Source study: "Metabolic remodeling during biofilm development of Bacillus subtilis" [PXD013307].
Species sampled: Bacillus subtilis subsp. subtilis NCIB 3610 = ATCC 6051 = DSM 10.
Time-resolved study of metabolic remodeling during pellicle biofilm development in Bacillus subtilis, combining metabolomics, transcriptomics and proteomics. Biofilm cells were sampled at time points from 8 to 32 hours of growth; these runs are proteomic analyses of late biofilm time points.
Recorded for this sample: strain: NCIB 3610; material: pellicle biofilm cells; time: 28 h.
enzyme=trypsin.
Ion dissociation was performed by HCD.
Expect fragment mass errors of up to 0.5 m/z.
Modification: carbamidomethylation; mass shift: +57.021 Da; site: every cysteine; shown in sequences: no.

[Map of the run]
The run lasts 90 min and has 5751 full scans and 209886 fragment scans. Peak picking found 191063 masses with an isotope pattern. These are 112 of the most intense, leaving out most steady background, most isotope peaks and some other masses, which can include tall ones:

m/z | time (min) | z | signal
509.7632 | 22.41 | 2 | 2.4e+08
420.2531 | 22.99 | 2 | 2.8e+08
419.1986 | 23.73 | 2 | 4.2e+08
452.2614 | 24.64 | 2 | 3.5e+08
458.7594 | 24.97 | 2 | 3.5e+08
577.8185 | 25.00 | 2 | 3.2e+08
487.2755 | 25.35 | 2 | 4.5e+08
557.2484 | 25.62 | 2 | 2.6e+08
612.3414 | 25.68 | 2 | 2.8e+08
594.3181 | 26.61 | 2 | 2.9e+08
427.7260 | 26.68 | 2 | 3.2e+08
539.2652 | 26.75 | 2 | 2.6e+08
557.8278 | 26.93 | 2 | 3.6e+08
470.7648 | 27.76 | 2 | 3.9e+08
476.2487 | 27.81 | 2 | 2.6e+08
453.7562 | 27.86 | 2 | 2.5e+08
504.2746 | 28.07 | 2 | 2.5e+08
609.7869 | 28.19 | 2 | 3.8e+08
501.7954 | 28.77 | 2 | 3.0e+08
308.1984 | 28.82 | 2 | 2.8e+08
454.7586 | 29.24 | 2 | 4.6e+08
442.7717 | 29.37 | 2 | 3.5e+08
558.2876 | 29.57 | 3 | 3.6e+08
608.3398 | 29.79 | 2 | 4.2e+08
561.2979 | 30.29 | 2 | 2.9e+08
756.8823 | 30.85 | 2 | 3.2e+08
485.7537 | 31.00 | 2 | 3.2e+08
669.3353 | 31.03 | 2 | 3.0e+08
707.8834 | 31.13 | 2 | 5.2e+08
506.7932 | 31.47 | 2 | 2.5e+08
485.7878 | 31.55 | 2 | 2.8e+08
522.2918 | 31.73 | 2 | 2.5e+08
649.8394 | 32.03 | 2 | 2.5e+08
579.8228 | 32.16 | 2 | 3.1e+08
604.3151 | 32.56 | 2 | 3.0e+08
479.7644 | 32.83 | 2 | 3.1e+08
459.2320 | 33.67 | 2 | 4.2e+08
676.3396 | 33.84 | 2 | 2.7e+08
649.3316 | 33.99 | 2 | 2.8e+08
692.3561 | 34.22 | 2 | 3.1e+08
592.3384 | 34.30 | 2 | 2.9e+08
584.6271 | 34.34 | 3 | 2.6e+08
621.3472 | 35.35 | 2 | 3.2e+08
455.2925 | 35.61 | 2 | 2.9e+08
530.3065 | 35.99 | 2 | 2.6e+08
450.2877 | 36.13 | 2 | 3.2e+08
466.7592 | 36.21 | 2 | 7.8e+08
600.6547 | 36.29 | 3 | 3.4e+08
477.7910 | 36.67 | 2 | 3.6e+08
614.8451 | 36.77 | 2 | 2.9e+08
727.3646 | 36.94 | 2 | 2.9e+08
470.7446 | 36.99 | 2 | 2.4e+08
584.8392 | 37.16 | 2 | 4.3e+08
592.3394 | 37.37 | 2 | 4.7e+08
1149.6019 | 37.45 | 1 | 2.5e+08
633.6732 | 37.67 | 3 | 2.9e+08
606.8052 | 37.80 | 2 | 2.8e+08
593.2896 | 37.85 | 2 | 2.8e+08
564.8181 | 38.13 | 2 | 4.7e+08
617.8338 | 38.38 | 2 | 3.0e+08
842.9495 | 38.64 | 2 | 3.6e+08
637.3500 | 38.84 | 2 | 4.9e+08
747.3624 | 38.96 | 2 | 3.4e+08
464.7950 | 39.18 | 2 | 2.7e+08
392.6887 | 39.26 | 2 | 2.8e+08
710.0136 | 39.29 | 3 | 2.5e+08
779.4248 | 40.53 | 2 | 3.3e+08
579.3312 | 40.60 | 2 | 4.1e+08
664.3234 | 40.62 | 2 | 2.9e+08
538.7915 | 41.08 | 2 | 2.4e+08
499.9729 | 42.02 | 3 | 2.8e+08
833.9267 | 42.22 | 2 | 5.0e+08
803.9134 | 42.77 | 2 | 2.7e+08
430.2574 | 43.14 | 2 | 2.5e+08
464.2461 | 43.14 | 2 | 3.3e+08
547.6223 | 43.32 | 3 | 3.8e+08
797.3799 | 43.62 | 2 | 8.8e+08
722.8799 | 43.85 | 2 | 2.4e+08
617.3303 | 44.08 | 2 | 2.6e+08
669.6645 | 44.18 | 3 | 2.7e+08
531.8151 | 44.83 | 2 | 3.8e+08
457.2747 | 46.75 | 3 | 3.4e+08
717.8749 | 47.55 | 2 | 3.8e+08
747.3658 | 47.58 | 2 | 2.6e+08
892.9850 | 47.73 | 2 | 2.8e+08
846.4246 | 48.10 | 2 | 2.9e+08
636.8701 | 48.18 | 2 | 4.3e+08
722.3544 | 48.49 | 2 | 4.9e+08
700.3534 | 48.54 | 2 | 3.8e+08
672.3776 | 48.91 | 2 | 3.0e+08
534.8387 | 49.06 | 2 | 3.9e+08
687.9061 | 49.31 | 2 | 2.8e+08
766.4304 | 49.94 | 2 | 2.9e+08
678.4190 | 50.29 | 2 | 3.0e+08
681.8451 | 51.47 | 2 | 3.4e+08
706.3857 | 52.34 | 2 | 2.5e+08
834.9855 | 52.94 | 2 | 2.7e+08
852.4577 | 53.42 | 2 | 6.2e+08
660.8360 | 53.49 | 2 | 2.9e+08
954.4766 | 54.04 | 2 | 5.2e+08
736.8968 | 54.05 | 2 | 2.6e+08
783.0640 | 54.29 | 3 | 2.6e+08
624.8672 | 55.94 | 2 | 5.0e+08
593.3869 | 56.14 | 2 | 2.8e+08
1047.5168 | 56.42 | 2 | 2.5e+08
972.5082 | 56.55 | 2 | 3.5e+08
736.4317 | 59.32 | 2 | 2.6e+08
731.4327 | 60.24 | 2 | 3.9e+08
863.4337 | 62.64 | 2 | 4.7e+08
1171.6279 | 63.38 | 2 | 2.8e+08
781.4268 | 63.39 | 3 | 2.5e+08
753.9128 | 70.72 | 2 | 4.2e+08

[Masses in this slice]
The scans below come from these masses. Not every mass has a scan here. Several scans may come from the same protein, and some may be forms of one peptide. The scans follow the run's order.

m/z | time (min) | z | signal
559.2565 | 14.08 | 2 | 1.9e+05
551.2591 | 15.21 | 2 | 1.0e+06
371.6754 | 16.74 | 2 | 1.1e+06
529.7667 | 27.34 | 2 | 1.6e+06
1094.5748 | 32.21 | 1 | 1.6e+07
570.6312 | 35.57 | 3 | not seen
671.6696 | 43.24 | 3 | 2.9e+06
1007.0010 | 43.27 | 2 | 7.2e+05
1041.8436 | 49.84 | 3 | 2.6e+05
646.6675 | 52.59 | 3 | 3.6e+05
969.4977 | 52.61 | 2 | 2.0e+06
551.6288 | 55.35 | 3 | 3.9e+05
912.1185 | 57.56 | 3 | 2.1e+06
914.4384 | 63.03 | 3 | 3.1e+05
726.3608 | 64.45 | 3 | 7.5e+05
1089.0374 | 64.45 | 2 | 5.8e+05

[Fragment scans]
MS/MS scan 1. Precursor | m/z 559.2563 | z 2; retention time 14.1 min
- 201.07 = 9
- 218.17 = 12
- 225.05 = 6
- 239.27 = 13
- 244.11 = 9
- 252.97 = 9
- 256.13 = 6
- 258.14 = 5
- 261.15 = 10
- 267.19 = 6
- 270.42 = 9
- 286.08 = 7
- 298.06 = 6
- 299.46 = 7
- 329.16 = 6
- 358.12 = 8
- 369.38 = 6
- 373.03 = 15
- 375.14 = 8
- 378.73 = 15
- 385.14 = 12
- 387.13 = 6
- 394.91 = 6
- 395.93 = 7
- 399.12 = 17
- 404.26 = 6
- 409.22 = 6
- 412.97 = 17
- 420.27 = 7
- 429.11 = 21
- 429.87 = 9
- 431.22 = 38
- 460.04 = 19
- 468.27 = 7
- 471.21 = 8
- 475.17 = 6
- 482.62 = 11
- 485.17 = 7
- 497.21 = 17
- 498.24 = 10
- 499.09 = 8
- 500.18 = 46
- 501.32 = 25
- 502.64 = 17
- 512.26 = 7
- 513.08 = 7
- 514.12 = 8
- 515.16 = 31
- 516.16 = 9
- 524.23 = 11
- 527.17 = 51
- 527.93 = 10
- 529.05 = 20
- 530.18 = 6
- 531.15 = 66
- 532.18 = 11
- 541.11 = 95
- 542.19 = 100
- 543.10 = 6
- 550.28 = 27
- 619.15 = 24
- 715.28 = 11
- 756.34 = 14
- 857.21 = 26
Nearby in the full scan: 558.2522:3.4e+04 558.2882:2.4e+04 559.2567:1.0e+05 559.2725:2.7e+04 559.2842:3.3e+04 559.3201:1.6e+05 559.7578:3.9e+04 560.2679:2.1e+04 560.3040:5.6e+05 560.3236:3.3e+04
Possible peptides:
1. IM(+15.99)THSQGGDR | 0.99
Ion assignments:
404.26: y4+
619.15: y6+
756.34: y7+
378.73: y7++
857.21: y8+
429.11: y8++
502.64: y9++
261.15: b2+
329.16: y3-H2O+
387.13: y4-NH3+
514.12: y5-H2O+
515.16: y5-NH3+
471.21: a4+
550.28: precursor-H2O++
516.16: y5-NH3+ 13C

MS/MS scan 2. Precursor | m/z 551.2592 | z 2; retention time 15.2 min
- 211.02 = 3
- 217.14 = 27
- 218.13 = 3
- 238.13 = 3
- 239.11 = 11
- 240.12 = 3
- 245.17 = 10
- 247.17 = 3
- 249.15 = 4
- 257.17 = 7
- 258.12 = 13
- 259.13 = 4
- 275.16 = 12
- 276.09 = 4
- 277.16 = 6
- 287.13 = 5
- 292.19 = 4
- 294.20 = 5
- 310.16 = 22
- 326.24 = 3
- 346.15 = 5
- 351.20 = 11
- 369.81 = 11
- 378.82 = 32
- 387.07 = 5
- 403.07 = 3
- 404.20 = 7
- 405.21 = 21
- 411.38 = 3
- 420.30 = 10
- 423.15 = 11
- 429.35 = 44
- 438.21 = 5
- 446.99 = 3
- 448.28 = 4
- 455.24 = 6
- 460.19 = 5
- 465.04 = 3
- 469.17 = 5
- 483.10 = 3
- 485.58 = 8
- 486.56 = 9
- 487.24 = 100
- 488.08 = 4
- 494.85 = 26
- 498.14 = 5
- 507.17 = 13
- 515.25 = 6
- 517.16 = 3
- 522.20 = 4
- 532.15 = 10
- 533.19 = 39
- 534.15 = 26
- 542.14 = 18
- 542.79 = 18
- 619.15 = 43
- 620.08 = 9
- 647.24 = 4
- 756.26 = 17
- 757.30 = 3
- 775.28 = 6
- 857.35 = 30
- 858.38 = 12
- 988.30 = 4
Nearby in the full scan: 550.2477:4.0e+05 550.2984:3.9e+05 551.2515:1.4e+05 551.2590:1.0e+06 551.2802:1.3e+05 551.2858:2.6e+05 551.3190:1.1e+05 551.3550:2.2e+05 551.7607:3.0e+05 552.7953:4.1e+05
Compared with scan 1, this peptide measures about 15.99 Da lighter. Recurring here: that scan's y4+, y6+, y7+, y7++, y8+ and y8++. Shifted by that mass, divided by the ion's charge: that scan's b2+ to 245.17, y9++ to 494.85.
Possible peptides:
1. IMTHSQGGDR | 0.99
Ion assignments:
404.20: y4+
532.15: y5+
619.15: y6+
310.16: y6++
756.26: y7+
378.82: y7++
857.35: y8+
429.35: y8++
988.30: y9+
494.85: y9++
245.17: b2+
346.15: b3+
483.10: b4+
387.07: y4-NH3+
515.25: y5-NH3+
420.30: y8-H2O++
217.14: a2+
455.24: a4+
542.14: precursor-H2O++
620.08: y6+ 13C
757.30: y7+ 13C
858.38: y8+ 13C

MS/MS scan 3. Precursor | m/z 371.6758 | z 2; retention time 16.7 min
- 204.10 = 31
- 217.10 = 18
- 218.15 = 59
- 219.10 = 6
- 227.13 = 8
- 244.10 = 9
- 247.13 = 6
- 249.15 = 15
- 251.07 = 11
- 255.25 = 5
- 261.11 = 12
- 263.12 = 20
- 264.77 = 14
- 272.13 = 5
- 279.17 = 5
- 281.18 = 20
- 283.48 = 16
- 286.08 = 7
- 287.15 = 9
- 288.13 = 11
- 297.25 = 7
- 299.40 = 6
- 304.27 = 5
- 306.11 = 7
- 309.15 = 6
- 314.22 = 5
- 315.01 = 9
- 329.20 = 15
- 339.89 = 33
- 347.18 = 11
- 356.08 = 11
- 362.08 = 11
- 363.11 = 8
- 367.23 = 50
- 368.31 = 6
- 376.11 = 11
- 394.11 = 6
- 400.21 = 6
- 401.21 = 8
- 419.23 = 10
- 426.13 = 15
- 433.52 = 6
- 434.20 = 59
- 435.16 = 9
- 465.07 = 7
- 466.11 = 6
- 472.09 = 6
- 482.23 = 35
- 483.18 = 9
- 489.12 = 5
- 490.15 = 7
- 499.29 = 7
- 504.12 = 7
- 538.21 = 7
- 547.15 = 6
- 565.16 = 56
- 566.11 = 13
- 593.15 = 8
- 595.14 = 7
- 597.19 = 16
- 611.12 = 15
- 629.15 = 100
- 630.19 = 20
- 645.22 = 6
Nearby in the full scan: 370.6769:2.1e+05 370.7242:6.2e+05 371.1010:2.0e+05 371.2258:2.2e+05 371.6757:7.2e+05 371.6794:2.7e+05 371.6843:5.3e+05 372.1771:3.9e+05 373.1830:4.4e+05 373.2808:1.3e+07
Possible peptides: no peptide assigned

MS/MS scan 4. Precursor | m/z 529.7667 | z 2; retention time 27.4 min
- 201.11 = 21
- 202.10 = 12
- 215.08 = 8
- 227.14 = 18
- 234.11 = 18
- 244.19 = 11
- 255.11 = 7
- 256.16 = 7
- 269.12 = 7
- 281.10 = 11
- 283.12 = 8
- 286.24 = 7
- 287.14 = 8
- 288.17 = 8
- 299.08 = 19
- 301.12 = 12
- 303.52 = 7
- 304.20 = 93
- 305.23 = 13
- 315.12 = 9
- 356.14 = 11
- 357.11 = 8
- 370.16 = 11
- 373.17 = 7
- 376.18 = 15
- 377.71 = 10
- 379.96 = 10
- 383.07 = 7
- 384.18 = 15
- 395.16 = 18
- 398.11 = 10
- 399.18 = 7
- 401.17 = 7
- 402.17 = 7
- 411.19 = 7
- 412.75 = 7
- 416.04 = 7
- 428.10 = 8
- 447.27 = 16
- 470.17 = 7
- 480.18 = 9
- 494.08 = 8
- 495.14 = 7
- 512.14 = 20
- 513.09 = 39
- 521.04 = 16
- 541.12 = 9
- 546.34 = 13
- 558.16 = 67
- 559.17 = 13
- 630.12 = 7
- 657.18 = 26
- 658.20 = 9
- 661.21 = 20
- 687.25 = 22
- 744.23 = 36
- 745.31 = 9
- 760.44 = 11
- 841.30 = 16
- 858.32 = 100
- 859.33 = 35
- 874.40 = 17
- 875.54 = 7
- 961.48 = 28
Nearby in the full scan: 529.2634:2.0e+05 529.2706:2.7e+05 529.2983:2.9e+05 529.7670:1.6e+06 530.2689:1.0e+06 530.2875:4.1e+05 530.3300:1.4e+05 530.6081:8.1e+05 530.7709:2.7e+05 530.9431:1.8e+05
Possible peptides:
1. SINSVYGYR | 0.98
Ion assignments:
395.16: y3+
558.16: y4+
657.18: y5+
744.23: y6+
858.32: y7+
201.11: b2+
315.12: b3+
541.12: y4-NH3+
841.30: y7-NH3+
384.18: b4-H2O+
287.14: a3+
559.17: y4+ 13C
658.20: y5+ 13C
745.31: y6+ 13C
859.33: y7+ 13C

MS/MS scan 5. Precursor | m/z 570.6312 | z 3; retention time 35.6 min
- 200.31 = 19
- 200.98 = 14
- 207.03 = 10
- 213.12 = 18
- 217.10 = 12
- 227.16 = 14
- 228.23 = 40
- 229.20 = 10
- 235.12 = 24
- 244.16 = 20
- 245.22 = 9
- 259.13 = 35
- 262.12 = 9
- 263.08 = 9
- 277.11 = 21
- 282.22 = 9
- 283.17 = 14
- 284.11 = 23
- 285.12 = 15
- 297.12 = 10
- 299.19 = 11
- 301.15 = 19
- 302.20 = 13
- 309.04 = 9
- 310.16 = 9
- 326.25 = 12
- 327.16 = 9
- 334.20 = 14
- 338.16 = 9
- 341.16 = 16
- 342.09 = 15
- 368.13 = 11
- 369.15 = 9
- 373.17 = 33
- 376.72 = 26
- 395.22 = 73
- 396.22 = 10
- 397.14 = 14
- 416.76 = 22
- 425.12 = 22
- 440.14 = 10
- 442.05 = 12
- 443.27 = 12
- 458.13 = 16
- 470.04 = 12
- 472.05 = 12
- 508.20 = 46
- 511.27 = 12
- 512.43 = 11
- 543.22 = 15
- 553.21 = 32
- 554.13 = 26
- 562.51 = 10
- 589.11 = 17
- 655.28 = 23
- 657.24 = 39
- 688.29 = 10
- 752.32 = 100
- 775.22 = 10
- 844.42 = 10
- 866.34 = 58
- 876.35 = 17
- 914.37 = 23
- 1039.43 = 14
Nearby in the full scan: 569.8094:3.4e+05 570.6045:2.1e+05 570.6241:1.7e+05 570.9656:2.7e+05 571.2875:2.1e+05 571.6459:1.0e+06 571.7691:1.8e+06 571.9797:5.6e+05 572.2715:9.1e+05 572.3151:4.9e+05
Possible peptides: no reliable match

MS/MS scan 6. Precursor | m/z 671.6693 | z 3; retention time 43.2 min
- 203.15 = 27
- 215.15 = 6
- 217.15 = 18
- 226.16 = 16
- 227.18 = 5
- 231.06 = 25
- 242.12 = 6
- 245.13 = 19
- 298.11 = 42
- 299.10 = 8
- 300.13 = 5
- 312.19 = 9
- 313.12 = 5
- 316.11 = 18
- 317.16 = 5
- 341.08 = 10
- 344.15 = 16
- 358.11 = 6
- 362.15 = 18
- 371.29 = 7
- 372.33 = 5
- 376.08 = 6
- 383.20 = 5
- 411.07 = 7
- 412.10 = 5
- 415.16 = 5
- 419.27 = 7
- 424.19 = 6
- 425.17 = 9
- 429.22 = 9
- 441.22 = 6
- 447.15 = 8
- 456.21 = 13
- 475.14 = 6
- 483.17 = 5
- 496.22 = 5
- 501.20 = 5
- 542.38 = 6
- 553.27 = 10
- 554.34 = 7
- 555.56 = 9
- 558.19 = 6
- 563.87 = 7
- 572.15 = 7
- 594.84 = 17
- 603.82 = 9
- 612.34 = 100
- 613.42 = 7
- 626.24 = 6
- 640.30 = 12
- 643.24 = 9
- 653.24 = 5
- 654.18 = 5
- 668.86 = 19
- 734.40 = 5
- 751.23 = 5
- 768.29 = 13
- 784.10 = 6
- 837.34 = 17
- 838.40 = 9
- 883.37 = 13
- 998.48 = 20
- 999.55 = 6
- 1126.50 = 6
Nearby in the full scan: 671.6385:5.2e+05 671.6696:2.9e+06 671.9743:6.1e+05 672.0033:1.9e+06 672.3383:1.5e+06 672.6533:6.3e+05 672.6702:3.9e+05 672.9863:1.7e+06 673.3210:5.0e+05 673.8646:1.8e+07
Possible peptides:
1. TTLMVMLPQDDQSGALHR | 0.99
Ion assignments:
312.19: y2+
425.17: y3+
496.22: y4+
553.27: y5+
640.30: y6+
768.29: y7+
883.37: y8+
998.48: y9+
1126.50: y10+
563.87: y10++
612.34: y11++
668.86: y12++
734.40: y13++
203.15: b2+
316.11: b3+
447.15: b4+
298.11: b3-H2O+
429.22: b4-H2O+
999.55: y9+ 13C

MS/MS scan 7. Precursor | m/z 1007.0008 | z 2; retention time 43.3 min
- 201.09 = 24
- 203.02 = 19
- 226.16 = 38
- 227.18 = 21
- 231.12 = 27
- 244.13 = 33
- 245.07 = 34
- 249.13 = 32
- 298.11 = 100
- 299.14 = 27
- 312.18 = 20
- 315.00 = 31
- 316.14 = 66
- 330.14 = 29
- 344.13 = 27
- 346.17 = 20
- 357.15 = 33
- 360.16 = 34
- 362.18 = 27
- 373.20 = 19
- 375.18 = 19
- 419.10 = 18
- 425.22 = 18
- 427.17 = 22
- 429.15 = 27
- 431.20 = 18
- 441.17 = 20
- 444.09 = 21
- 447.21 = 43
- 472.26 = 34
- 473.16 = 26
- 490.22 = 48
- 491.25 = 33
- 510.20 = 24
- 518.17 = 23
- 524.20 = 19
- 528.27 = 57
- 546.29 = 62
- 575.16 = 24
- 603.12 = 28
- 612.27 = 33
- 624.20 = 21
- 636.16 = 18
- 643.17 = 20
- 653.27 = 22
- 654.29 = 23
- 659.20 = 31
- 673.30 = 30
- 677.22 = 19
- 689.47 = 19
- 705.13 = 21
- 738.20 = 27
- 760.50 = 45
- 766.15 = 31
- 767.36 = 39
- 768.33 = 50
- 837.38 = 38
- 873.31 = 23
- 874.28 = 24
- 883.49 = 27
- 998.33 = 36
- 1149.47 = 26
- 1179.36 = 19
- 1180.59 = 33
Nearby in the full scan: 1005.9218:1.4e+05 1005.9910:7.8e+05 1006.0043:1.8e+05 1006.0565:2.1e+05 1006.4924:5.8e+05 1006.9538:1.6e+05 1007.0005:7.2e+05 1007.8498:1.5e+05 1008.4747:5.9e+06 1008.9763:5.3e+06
Same neutral mass as scan 6, in a different charge state and at about the same time. The peaks in common include that scan's b2+, b3+, b4+, y2+, y3+, y7+, y8+ and y11++.
Possible peptides:
1. TTLMVMLPQDDQSGALHR | 0.99
Ion assignments:
312.18: y2+
425.22: y3+
768.33: y7+
883.49: y8+
612.27: y11++
203.02: b2+
316.14: b3+
447.21: b4+
546.29: b5+
677.22: b6+
298.11: b3-H2O+
429.15: b4-H2O+
528.27: b5-H2O+
659.20: b6-H2O+
419.10: a4+
518.17: a5+

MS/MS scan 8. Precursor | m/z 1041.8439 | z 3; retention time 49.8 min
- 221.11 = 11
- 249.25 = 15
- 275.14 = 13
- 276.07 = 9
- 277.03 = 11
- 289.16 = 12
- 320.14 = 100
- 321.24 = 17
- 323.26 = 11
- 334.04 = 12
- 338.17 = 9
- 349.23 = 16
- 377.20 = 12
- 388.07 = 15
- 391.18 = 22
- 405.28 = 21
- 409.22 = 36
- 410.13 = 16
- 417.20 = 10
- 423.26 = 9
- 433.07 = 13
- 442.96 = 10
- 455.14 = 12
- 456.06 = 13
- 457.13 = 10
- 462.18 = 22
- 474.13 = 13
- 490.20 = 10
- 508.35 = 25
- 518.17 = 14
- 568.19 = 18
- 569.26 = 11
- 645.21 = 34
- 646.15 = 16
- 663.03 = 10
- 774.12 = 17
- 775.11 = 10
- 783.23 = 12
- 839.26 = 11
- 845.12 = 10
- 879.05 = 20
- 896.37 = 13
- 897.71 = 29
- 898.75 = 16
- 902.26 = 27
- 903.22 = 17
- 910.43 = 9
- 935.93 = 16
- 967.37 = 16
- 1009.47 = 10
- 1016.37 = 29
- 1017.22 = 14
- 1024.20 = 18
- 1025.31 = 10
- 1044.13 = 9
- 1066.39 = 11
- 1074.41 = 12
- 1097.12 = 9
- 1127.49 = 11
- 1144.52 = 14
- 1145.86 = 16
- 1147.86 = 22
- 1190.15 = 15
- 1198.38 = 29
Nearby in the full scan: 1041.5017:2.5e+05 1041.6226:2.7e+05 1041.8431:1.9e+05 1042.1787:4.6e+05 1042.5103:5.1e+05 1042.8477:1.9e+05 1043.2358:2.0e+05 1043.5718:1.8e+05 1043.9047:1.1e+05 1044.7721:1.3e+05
Possible peptides:
1. VGYLGPAATFTHLAVSSCFQNGAEHVAYR | 0.99
Ion assignments:
338.17: y2+
409.22: y3+
508.35: y4+
645.21: y5+
323.26: y5++
774.12: y6+
845.12: y7+
423.26: y7++
902.26: y8+
1016.37: y9+
1144.52: y10+
320.14: b3+
433.07: b4+
490.20: b5+
391.18: y3-H2O+
646.15: y5+ 13C
775.11: y6+ 13C
903.22: y8+ 13C
1017.22: y9+ 13C

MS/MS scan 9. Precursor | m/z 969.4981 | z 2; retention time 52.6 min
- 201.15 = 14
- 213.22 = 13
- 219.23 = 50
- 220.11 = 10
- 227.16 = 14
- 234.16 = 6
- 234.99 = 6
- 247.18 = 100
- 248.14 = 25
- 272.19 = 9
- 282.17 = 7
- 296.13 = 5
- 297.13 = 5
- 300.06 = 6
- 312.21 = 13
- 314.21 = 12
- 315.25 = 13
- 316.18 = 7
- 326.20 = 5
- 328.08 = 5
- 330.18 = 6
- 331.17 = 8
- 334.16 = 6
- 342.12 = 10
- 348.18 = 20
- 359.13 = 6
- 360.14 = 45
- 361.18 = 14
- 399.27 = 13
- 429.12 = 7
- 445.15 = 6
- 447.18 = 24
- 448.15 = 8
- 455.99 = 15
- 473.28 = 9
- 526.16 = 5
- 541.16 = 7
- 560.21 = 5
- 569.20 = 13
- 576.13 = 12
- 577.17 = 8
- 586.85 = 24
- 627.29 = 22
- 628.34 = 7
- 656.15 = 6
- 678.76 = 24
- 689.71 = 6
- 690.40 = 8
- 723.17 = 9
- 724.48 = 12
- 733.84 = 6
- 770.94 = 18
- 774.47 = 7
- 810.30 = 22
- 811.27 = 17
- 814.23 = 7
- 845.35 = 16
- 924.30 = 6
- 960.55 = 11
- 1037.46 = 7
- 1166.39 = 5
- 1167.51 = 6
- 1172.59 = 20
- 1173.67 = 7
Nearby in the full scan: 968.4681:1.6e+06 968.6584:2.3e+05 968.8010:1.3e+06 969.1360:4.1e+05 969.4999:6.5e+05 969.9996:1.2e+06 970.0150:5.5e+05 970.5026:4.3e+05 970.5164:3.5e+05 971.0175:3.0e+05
Possible peptides:
1. FVILSPDENISFEVNSK | 0.99
Ion assignments:
234.16: y2+
348.18: y3+
447.18: y4+
576.13: y5+
723.17: y6+
810.30: y7+
1037.46: y9+
1166.39: y10+
689.71: y12++
247.18: b2+
360.14: b3+
473.28: b4+
560.21: b5+
330.18: y3-H2O+
331.17: y3-NH3+
429.12: y4-H2O+
342.12: b3-H2O+
219.23: a2+
445.15: a4+
960.55: precursor-H2O++
361.18: b3+ 13C
448.15: y4+ 13C

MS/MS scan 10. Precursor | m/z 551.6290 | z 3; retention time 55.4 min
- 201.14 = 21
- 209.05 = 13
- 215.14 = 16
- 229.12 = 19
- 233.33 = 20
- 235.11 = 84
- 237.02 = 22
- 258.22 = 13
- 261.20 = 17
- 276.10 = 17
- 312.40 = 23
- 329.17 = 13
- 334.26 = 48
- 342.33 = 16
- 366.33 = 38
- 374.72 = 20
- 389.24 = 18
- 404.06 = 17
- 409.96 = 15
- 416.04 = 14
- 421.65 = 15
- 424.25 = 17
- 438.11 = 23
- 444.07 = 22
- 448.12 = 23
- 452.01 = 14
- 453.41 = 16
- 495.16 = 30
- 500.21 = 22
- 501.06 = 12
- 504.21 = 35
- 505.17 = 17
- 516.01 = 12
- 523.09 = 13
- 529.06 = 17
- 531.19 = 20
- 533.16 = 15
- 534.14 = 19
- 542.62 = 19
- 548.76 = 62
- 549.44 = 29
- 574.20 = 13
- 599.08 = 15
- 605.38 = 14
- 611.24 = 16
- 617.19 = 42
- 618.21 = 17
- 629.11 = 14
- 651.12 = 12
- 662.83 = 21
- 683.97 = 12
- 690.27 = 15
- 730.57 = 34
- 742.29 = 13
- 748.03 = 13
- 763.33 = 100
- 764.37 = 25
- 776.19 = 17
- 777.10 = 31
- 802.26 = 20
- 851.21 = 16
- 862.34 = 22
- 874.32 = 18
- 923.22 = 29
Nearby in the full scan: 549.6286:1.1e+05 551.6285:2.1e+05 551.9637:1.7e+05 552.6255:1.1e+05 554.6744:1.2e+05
Possible peptides:
1. TGLGHYFFIIDIEK | 0.99
Ion assignments:
276.10: y2+
389.24: y3+
504.21: y4+
617.19: y5+
730.57: y6+
662.83: y10++
748.03: y12++
329.17: b4+
629.11: b6+
923.22: b8+
448.12: b5-H2O+
611.24: b6-H2O+
776.19: b7+ or y13++
618.21: y5+ 13C

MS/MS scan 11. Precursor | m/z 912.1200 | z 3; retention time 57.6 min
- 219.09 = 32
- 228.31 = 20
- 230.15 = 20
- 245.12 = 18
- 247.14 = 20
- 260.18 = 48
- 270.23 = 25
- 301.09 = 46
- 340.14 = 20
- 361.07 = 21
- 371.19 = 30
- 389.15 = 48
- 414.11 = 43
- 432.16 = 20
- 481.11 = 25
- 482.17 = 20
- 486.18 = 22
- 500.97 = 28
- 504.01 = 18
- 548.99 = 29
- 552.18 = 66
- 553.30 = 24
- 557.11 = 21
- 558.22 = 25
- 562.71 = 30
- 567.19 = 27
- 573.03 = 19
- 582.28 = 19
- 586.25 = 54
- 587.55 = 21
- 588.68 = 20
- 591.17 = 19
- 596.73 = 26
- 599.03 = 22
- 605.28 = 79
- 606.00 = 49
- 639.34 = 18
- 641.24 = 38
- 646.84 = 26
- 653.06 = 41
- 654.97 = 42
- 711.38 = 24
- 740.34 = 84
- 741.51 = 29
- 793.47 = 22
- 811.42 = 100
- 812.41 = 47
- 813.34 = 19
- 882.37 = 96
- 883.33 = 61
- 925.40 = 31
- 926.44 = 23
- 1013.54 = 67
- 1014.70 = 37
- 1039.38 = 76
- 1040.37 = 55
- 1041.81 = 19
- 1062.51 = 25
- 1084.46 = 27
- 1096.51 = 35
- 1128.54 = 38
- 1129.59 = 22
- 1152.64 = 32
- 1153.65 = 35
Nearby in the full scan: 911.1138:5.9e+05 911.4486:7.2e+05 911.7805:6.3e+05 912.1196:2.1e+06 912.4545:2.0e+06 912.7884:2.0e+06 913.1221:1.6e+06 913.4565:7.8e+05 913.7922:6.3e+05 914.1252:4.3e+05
Possible peptides:
1. FVSDHPELNIGVIANDMAASTYELK | 0.99
Ion assignments:
260.18: y2+
389.15: y3+
552.18: y4+
653.06: y5+
740.34: y6+
811.42: y7+
882.37: y8+
1013.54: y9+
1128.54: y10+
247.14: b2+
586.25: b5+
925.40: b8+
1039.38: b9+
1152.64: b10+
605.28: b11++
654.97: b12++
711.38: b13++
1041.81: b20++
793.47: y7-H2O+
219.09: a2+
558.22: a5+
371.19: y3-H2O+ or y6++
553.30: y4+ 13C
741.51: y6+ 13C
883.33: y8+ 13C
926.44: b8+ 13C
1014.70: y9+ 13C
1040.37: b9+ 13C
1129.59: y10+ 13C

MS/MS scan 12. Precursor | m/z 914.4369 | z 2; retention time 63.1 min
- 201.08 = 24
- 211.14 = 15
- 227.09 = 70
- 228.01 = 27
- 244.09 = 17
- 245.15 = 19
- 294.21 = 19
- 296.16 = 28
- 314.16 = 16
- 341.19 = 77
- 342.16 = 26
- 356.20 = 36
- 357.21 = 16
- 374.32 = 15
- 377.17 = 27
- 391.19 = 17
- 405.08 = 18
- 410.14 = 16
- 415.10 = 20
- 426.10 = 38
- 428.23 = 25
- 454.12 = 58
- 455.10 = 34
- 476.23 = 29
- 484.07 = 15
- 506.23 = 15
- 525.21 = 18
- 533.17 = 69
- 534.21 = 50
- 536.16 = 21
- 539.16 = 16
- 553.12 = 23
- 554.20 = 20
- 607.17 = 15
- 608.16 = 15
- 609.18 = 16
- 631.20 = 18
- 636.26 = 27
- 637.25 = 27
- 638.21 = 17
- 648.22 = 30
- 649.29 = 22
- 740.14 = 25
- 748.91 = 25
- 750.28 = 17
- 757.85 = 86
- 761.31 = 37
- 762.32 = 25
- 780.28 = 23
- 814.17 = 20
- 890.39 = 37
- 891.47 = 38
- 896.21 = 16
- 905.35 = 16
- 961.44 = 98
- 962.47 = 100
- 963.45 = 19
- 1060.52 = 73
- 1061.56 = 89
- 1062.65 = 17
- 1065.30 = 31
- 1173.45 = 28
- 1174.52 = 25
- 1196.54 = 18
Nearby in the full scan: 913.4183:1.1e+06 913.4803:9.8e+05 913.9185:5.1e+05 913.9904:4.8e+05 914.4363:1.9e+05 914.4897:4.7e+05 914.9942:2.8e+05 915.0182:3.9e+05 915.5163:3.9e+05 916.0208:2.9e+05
Possible peptides: unassigned

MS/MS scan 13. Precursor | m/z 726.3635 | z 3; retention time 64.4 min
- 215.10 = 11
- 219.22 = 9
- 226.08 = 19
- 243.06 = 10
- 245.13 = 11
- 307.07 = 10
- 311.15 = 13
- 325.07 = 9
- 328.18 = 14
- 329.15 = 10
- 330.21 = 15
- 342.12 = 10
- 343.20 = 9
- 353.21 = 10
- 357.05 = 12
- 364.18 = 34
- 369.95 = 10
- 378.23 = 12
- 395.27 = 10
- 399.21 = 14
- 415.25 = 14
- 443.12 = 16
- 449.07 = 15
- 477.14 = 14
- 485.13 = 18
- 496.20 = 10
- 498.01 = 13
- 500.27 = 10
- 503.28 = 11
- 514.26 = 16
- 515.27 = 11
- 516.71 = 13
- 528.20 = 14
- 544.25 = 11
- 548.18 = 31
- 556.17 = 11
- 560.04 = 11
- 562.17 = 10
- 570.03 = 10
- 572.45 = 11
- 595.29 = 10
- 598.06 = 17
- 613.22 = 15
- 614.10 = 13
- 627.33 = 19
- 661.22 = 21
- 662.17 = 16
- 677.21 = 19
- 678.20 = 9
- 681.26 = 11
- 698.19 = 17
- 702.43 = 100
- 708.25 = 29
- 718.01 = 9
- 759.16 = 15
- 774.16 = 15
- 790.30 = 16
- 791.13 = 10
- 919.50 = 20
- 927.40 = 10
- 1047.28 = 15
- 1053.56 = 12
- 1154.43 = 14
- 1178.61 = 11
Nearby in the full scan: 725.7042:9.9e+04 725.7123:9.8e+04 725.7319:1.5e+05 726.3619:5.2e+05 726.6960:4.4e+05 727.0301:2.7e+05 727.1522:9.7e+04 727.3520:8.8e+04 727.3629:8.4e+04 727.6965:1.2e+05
Possible peptides:
1. AFDDVLIPGAMQELEALGCK | 0.99
Ion assignments:
307.07: y2+
364.18: y3+
477.14: y4+
677.21: y6+
790.30: y7+
919.50: y8+
1047.28: y9+
702.43: y13++
1053.56: y19++
449.07: b4+
661.22: b6+
500.27: b10++
548.18: y5+ or b5+
678.20: y6+ 13C
791.13: y7+ 13C

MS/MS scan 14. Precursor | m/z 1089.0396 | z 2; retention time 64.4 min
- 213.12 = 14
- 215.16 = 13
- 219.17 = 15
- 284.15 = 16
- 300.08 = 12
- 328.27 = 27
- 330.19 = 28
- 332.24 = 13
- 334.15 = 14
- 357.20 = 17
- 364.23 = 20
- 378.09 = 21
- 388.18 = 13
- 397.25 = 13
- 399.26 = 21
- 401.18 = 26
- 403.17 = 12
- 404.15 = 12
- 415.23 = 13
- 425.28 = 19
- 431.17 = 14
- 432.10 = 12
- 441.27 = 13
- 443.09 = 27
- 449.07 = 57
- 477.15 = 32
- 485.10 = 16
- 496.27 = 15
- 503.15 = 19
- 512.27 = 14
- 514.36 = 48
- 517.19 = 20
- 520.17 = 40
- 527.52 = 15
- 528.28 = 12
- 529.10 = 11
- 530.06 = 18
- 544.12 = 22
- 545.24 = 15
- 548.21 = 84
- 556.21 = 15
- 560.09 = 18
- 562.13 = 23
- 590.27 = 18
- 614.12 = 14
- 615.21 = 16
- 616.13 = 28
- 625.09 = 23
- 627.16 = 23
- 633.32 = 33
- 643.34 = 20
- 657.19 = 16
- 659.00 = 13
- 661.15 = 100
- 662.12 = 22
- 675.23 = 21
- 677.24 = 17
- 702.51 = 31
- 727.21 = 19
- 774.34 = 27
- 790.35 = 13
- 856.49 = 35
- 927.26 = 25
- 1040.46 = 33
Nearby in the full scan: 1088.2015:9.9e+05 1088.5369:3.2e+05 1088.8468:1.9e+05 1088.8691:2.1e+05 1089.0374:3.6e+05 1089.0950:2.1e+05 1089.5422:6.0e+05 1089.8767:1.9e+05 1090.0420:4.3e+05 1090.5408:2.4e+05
The same neutral mass as scan 13, in a different charge state and at about the same time. The peaks in common include that scan's b4+, b6+, y3+, y4+, y6+, y7+ and y13++.
Possible peptides:
1. AFDDVLIPGAMQELEALGCK | 0.99
Ion assignments:
364.23: y3+
477.15: y4+
677.24: y6+
790.35: y7+
702.51: y13++
219.17: b2+
334.15: b3+
449.07: b4+
661.15: b6+
774.34: b7+
431.17: b4-H2O+
520.17: a5+
548.21: y5+ or b5+
662.12: b6+ 13C

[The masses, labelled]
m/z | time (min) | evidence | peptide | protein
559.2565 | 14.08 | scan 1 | IM(+15.99)THSQGGDR | yfhL
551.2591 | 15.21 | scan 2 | IMTHSQGGDR | yfhL
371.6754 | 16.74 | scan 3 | unknown | -
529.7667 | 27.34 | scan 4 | SINSVYGYR | yfhL
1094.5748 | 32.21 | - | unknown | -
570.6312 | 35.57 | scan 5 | unknown | -
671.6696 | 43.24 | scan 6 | TTLMVMLPQDDQSGALHR | pheA
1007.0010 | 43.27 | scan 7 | TTLMVMLPQDDQSGALHR | pheA
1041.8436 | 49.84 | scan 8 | VGYLGPAATFTHLAVSSCFQNGAEHVAYR | pheA
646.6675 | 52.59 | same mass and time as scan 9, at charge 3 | FVILSPDENISFEVNSK | pheA
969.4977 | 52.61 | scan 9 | FVILSPDENISFEVNSK | pheA
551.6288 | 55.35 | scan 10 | TGLGHYFFIIDIEK | pheA
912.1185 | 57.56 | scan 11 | FVSDHPELNIGVIANDMAASTYELK | pheA
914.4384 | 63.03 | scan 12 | unknown | -
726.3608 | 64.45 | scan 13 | AFDDVLIPGAMQELEALGCK | pheA
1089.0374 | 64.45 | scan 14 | AFDDVLIPGAMQELEALGCK | pheA

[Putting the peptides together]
- Scans 1, 2 and 4: 2 peptides of Uncharacterized protein YfhL (yfhL, O31580). These scans cover residues 24-32 and 97-106 of its 110 residues.
- Scans 6, 7, 8, 9, 10, 11, 13 and 14: 6 peptides of Prephenate dehydratase (pheA, P21203). These scans cover residues 3-31, 138-162, 178-194, 201-218 and 240-273 of its 285 residues.